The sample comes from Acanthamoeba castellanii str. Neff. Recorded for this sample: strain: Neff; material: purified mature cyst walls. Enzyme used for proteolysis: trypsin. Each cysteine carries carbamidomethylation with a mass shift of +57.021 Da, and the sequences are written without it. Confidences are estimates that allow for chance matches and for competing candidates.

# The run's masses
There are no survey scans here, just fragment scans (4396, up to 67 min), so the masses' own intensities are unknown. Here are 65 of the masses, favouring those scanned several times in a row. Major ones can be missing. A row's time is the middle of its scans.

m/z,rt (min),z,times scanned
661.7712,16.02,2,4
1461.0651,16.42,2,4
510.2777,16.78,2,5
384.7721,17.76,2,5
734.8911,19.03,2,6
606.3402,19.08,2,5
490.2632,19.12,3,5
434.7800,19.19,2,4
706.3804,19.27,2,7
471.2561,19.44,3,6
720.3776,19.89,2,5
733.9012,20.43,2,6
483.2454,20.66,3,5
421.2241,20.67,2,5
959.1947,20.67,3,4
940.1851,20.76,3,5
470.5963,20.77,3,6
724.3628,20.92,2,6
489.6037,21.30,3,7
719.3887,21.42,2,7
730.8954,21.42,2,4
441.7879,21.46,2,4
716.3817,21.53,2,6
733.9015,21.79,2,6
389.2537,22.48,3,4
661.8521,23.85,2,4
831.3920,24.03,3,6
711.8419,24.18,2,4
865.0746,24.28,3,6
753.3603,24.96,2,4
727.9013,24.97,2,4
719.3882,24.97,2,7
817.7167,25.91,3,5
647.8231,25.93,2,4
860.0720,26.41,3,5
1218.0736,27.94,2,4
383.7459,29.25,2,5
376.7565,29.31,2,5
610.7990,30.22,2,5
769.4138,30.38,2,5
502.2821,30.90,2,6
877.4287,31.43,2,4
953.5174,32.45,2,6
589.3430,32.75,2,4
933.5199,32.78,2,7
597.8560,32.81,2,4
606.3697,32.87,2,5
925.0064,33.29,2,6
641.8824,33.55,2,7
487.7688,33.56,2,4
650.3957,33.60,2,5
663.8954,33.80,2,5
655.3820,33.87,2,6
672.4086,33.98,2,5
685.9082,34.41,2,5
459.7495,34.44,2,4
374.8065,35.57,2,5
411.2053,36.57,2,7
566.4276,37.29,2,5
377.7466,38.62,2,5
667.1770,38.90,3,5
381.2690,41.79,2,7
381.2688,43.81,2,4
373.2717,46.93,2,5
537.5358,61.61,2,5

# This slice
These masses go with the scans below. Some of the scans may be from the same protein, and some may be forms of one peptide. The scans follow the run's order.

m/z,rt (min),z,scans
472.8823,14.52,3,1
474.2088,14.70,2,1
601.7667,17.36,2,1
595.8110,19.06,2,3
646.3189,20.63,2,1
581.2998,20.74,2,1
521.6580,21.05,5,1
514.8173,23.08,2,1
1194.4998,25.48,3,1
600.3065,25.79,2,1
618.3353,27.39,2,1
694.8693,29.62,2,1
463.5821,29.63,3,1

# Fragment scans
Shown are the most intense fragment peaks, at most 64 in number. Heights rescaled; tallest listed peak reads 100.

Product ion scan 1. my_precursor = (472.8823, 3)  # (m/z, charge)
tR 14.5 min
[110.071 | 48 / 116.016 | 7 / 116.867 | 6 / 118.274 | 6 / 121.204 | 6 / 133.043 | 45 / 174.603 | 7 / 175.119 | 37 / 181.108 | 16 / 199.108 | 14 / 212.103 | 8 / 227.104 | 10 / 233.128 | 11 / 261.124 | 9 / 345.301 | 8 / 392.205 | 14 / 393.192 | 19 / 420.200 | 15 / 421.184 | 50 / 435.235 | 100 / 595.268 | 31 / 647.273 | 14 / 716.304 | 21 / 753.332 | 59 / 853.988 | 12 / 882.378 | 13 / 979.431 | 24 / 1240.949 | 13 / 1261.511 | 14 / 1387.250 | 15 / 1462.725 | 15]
Proposed peptide: QTAHPESACPYR (prob. 0.99)
Protein: Zinc finger protein (ACA1_066080, L8GXW3)
Peaks accounted for: 110.071: immonium H, 133.043: immonium C(cam), 175.119: y1, 199.108: int(PE-CO), 212.103: b2-H2O, 227.104: int(PE), 233.128: int(PY-CO), 261.124: int(PY), 420.200: b4-H2O, 421.184: b4-NH3, 435.235: y3, 595.268: y4, 647.273: b6-NH3, 753.332: y6, 882.378: y7, 979.431: y8

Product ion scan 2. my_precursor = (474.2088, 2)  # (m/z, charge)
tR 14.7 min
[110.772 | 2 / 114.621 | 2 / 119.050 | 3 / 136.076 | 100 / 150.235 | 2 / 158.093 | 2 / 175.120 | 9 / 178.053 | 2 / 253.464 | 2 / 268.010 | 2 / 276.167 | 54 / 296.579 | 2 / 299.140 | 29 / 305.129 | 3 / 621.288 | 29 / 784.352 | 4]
Proposed peptide: YYTEDTR (prob. 0.98)
Protein: Zinc finger protein (ACA1_066080, L8GXW3)
Peaks accounted for: 136.076: immonium Y, 158.093: y1-NH3, 175.120: y1, 276.167: y2, 299.140: a2, 621.288: y5, 784.352: y6

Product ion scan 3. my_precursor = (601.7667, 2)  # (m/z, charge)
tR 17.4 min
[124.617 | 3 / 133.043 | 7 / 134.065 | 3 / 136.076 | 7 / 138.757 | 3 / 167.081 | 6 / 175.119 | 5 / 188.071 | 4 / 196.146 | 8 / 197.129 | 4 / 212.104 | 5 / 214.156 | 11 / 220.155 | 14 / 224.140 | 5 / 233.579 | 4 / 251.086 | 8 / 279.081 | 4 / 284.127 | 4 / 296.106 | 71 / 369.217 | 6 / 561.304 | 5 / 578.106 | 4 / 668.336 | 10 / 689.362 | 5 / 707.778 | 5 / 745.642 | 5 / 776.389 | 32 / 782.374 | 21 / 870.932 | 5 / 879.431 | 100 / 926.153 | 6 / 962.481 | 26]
Proposed peptide: CYPNSSGVYR (prob. 0.80)
Protein: Uncharacterized protein (ACA1_074730, L8HHH3), if the peptide is right
Peaks accounted for: 133.043: a1, 136.076: immonium Y, 175.119: y1, 212.104: int(PN), 296.106: a2, 668.336: y6, 782.374: y7, 879.431: y8

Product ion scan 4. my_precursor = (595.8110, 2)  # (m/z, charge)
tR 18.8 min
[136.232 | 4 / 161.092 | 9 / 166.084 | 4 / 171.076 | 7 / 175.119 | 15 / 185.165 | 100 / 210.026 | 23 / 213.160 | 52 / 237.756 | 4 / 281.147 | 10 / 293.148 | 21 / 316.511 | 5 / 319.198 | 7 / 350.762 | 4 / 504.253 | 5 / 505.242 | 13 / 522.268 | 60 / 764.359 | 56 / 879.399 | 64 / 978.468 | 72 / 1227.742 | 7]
Proposed peptide: VLVDNQPSYR (prob. 0.99)
Protein: a variant or close relative of Uncharacterized protein (ACA1_074730, L8HHH3)
Peaks accounted for: 175.119: y1, 185.165: a2, 213.160: b2, 504.253: y4-H2O, 505.242: y4-NH3, 522.268: y4, 879.399: y7, 978.468: y8

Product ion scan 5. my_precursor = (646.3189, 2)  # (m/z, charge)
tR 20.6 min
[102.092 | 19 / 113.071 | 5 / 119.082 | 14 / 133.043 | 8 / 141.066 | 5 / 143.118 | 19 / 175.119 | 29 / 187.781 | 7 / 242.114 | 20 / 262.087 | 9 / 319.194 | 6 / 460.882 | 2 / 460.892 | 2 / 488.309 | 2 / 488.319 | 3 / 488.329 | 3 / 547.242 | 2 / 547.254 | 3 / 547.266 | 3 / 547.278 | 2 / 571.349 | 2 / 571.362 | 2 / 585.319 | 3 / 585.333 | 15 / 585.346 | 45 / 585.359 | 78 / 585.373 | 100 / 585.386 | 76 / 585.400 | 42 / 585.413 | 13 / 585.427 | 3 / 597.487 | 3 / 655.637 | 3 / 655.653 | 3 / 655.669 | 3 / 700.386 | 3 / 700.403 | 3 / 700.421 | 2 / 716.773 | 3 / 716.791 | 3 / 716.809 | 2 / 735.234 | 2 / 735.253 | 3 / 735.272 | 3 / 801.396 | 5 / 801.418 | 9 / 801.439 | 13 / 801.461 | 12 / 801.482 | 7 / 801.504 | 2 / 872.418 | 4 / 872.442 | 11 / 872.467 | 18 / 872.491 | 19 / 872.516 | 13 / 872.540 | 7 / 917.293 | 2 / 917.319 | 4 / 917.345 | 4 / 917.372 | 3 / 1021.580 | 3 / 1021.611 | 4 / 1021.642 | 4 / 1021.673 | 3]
Proposed peptide: GTTCATDPVTLR (prob. 0.99)
Protein: Zinc finger protein (ACA1_066080, L8GXW3)
Peaks accounted for: 133.043: immonium C(cam), 141.066: b2-H2O, 175.119: y1, 242.114: b3-H2O, 488.319: y4, 585.373: y5, 700.403: y6, 801.439: y7, 872.491: y8

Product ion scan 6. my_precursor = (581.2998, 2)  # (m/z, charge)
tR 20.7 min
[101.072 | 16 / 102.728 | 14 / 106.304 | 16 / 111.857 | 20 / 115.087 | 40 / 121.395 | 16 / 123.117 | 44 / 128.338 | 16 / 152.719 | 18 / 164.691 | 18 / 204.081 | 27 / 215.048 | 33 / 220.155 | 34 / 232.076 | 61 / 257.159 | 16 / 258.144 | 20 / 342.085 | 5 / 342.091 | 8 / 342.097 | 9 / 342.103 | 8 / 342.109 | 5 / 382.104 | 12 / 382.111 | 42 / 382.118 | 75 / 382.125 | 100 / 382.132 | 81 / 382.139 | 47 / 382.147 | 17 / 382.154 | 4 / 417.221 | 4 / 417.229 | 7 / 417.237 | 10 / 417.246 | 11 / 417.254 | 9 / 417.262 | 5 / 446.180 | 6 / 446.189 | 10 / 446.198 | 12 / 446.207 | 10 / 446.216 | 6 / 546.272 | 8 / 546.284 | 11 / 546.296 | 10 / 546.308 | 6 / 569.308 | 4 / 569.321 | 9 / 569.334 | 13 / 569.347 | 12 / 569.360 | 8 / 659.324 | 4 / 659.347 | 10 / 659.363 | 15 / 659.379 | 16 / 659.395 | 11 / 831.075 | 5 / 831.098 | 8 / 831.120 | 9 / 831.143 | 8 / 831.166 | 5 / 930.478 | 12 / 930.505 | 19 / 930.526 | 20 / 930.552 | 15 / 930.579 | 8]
Proposed peptide: ACGTILEAAQK (prob. 0.70)
Protein: Alkaline phosphatase (ACA1_194910, L8H4F3), if the peptide is right
Peaks accounted for: 101.072: immonium Q, 204.081: a2, 232.076: b2, 257.159: y2-H2O, 258.144: y2-NH3, 417.246: y4, 546.284: y5, 659.379: y6, 930.526: y9

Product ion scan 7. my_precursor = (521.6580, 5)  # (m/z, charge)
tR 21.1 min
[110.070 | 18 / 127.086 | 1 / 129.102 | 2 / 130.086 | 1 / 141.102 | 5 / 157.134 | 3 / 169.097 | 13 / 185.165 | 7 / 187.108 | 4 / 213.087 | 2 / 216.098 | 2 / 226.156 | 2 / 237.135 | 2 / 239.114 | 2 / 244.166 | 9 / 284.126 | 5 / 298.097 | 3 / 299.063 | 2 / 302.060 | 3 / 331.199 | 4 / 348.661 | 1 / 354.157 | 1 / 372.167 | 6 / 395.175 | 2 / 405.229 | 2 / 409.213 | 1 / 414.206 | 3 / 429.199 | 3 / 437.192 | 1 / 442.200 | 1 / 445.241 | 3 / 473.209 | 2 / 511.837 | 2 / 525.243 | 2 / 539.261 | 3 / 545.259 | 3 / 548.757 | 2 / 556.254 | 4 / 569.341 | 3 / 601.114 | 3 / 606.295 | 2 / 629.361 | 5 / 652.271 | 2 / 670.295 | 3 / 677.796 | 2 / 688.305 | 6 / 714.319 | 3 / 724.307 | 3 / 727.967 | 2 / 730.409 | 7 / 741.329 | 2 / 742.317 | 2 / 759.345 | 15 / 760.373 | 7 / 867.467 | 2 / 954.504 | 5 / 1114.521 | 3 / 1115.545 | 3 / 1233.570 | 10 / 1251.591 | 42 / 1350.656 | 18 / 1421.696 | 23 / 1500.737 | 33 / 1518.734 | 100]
Proposed peptide: SFHTTNALVDPAVHCSHTAINSPK (prob. 0.99)
Protein: Zinc finger protein (ACA1_066080, L8GXW3)
Peaks accounted for: 110.070: immonium H, 129.102: y1-H2O, 130.086: y1-NH3, 141.102: int(PA-CO), 169.097: int(PA), 213.087: int(DP), 216.098: int(TN), 226.156: y2-H2O, 237.135: int(VH), 239.114: int(HT), 244.166: y2, 284.126: int(DPA), 298.097: int(HC), 331.199: y3, 354.157: b3-H2O, 372.167: b3, 445.241: y4, 473.209: b4, 545.259: y15 3+, 548.757: y10-H2O 2+, 556.254: b5-H2O, 629.361: y6, 670.295: b6-H2O, 688.305: b6, 730.409: y7, 741.329: b7-H2O, 742.317: b7-NH3, 759.345: b7, 867.467: y8, 954.504: y9, 1114.521: y10, 1233.570: y11-H2O, 1251.591: y11, 1350.656: y12, 1421.696: y13, 1500.737: y14-H2O, 1518.734: y14

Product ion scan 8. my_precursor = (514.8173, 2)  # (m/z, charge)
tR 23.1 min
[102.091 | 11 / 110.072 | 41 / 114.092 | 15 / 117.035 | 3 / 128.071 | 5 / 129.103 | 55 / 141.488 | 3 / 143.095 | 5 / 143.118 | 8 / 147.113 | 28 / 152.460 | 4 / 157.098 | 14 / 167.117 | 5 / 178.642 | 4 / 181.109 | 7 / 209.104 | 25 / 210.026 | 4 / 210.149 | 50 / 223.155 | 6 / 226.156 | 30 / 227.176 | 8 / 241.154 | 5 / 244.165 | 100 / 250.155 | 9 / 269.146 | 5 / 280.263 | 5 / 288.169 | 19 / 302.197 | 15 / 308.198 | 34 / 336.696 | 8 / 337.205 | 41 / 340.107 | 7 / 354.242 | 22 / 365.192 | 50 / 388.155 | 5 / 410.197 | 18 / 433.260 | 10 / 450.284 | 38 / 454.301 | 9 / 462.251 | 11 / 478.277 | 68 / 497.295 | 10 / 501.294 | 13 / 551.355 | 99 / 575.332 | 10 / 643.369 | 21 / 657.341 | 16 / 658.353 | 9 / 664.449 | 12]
Proposed peptide: GVAHLPPLPK (prob. 0.99)
Protein: Twinarginine translocation pathway protein, putative (ACA1_068450, L8HFQ2)
Peaks accounted for: 110.072: immonium H, 129.103: a2, 147.113: y1, 157.098: b2, 181.109: int(AH-CO), 209.104: int(AH), 226.156: y2-H2O, 244.165: y2, 288.169: b6 2+, 308.198: int(LPP), 336.696: b7 2+, 365.192: b4, 450.284: a5, 454.301: y4, 478.277: b5, 551.355: y5, 575.332: b6

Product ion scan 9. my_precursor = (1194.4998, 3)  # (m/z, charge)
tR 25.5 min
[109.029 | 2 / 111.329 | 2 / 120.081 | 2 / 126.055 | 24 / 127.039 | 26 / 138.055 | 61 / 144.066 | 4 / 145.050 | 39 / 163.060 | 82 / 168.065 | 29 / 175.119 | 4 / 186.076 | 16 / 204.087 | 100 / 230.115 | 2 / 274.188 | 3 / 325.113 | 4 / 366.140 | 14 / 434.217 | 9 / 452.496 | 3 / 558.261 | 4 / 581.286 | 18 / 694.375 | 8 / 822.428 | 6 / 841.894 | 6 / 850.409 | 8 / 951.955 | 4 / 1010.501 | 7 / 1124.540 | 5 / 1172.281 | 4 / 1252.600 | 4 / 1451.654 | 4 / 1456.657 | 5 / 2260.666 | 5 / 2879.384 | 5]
Proposed peptide: FTGAAGANSTQIFCVR plus an N-glycan near 1882 Da; its composition is open (prob. 0.90)
Protein: Choice-of-anchor A domain-containing protein (ACA1_157320, L8H9Z6)
Peaks accounted for: 120.081: immonium F, 138.055: ox HexNAc fragment, 144.066: ox HexNAc fragment, 168.065: ox HexNAc-2H2O, 175.119: y1, 186.076: ox HexNAc-H2O, 204.087: ox HexNAc, 230.115: int(TQ), 274.188: y2, 366.140: ox HexHexNAc, 434.217: y3, 558.261: b7-H2O, 581.286: y4, 694.375: y5, 822.428: y6, 850.409: Y0 2+, 951.955: Y1 2+, 1010.501: y8, 1124.540: y9, 1252.600: y11

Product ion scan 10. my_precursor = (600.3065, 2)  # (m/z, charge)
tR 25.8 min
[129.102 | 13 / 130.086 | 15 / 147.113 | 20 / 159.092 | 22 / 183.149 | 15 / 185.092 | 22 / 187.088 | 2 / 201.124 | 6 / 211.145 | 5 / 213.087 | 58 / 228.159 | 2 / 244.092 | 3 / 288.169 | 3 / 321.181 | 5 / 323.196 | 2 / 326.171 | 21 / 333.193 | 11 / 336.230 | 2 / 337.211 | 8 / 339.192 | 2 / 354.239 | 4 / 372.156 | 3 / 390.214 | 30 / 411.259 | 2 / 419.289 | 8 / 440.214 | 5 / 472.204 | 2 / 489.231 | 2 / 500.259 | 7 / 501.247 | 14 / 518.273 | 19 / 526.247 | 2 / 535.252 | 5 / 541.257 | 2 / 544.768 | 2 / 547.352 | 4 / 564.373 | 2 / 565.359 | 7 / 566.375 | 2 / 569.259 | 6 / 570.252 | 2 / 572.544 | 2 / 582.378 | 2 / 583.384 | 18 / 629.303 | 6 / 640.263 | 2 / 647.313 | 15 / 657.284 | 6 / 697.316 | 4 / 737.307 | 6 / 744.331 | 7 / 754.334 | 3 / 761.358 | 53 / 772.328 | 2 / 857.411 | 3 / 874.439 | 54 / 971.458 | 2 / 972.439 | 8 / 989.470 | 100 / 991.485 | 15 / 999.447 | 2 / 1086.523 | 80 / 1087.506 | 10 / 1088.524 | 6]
Proposed peptide: LPDLNEQGWK (prob. 0.99)
Protein: Twinarginine translocation pathway protein, putative (ACA1_068450, L8HFQ2)
Peaks accounted for: 129.102: y1-H2O, 130.086: y1-NH3, 147.113: y1, 159.092: immonium W, 183.149: a2, 185.092: int(PD-CO), 211.145: b2, 213.087: int(PD), 244.092: int(NE), 326.171: b3, 333.193: y2, 390.214: y3, 440.214: int(PDLN), 472.204: int(DLNE), 500.259: y4-H2O, 501.247: y4-NH3, 518.273: y4, 535.252: y9-NH3 2+, 569.259: int(PDLNE), 629.303: y5-H2O, 647.313: y5, 697.316: int(PDLNEQ), 744.331: y6-NH3, 761.358: y6, 857.411: y7-NH3, 874.439: y7, 971.458: y8-H2O, 972.439: y8-NH3, 989.470: y8, 1086.523: y9

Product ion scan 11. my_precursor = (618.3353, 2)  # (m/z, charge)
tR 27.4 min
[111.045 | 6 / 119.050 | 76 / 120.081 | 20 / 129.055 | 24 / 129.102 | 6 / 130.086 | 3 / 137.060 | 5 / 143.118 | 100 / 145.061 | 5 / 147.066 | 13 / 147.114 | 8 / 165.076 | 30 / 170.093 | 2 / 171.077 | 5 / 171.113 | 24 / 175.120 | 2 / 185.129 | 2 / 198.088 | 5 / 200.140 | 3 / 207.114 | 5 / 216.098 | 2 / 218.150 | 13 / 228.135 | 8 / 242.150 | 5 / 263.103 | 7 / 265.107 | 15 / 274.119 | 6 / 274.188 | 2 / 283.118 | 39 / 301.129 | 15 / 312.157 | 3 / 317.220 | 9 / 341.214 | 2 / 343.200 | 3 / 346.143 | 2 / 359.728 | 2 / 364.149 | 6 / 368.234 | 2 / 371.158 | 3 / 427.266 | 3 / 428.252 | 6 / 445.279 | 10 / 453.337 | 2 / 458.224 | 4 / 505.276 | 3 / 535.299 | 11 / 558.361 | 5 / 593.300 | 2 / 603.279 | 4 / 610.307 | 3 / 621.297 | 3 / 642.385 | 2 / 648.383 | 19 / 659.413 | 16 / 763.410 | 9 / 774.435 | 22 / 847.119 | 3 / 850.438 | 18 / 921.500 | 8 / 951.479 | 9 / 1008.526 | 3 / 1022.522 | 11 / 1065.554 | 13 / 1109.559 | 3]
Proposed peptide: GIGSFDTLQVAK (prob. 0.99)
Protein: Zinc finger protein (ACA1_066080, L8GXW3)
Peaks accounted for: 120.081: immonium F, 129.102: y1-H2O, 130.086: y1-NH3, 143.118: a2, 147.114: y1, 171.113: b2, 200.140: a3, 218.150: y2, 228.135: b3, 317.220: y3, 343.200: int(TLQ), 346.143: int(FDT-H2O), 364.149: int(FDT), 427.266: y4-H2O, 428.252: y4-NH3, 445.279: y4, 458.224: int(DTLQ), 558.361: y5, 642.385: y6-NH3, 659.413: y6, 774.435: y7, 921.500: y8, 1008.526: y9, 1065.554: y10

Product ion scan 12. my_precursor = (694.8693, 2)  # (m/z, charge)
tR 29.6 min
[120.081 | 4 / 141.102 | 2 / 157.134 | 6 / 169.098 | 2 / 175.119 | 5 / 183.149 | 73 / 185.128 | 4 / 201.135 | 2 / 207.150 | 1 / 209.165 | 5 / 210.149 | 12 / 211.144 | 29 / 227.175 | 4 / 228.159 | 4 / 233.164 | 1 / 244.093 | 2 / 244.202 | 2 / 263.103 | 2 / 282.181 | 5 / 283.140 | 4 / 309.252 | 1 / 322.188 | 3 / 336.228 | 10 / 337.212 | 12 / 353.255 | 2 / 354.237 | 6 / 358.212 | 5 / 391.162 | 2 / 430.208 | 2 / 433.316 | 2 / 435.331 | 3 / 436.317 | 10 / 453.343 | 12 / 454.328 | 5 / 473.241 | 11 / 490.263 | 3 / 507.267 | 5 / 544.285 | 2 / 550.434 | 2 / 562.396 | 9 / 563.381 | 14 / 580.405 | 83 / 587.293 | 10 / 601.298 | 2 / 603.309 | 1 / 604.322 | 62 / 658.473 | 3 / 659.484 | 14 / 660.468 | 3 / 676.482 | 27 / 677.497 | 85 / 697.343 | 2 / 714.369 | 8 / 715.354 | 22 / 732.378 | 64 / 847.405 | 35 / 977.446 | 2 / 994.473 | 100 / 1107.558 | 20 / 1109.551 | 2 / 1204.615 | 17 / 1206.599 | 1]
Proposed peptide: LAPIFDQPGQFR (prob. 0.99)
Protein: Zinc finger protein (ACA1_066080, L8GXW3)
Peaks accounted for: 120.081: immonium F, 141.102: int(AP-CO), 157.134: a2, 169.098: int(AP), 175.119: y1, 183.149: int(PI-CO), 185.128: b2, 211.144: int(PI), 244.093: int(DQ), 263.103: int(FD), 282.181: b3, 283.140: int(QPG), 322.188: y2, 358.212: int(PIF), 391.162: int(FDQ), 430.208: int(PGQF), 473.241: int(PIFD), 507.267: y4, 587.293: y5-NH3, 601.298: int(PIFDQ), 604.322: y5, 715.354: y6-NH3, 732.378: y6, 847.405: y7, 977.446: y8-NH3, 994.473: y8, 1107.558: y9, 1204.615: y10

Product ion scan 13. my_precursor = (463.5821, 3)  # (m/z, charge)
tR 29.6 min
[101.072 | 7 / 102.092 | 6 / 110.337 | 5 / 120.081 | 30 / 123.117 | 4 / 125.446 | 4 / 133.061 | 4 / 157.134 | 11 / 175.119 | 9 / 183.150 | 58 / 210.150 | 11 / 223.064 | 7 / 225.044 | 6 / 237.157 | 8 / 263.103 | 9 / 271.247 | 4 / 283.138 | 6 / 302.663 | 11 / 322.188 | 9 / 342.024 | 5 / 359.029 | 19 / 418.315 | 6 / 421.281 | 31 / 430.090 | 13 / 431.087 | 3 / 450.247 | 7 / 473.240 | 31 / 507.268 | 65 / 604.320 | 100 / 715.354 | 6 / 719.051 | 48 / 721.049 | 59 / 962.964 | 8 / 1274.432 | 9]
Same neutral mass as scan 12, at another charge and at about the same time. Recurring here: that scan's y1, y2, y4 and y5.
Proposed peptide: LAPIFDQPGQFR (prob. 0.90)
Protein: Zinc finger protein (ACA1_066080, L8GXW3)
Peaks accounted for: 101.072: immonium Q, 120.081: immonium F, 157.134: a2, 175.119: y1, 263.103: int(FD), 283.138: int(QPG), 302.663: y5 2+, 322.188: y2, 450.247: y3, 473.240: int(PIFD), 507.268: y4, 604.320: y5, 715.354: y6-NH3

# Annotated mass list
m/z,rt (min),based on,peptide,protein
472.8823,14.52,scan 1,QTAHPESACPYR,Zinc finger protein (L8GXW3)
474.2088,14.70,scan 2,YYTEDTR,Zinc finger protein (L8GXW3)
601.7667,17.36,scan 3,CYPNSSGVYR (uncertain),"Uncharacterized protein (L8HHH3), if the peptide is right"
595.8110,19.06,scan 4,VLVDNQPSYR,a variant or close relative of Uncharacterized protein (L8HHH3)
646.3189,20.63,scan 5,GTTCATDPVTLR,Zinc finger protein (L8GXW3)
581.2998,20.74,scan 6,ACGTILEAAQK (uncertain),"Alkaline phosphatase (L8H4F3), if the peptide is right"
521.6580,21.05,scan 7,SFHTTNALVDPAVHCSHTAINSPK,Zinc finger protein (L8GXW3)
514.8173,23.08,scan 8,GVAHLPPLPK,"Twinarginine translocation pathway protein, putative (L8HFQ2)"
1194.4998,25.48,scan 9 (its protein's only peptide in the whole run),FTGAAGANSTQIFCVR plus an N-glycan near 1882 Da; its composition is open,Choice-of-anchor A domain-containing protein (L8H9Z6) (rests on one peptide)
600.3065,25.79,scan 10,LPDLNEQGWK,"Twinarginine translocation pathway protein, putative (L8HFQ2)"
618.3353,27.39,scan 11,GIGSFDTLQVAK,Zinc finger protein (L8GXW3)
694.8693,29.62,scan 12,LAPIFDQPGQFR,Zinc finger protein (L8GXW3)
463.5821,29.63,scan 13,LAPIFDQPGQFR,Zinc finger protein (L8GXW3)

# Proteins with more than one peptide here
- Scans 1, 2, 5, 7, 11, 12 and 13: 6 peptides of Zinc finger protein (ACA1_066080, L8GXW3). These scans cover residues 19-30, 58-64, 69-80, 131-142, 221-232 and 242-265 of its 485 residues.
- Scans 8 and 10: 2 peptides of Twinarginine translocation pathway protein, putative (ACA1_068450, L8HFQ2). These scans cover residues 369-378 and 479-488 of its 588 residues.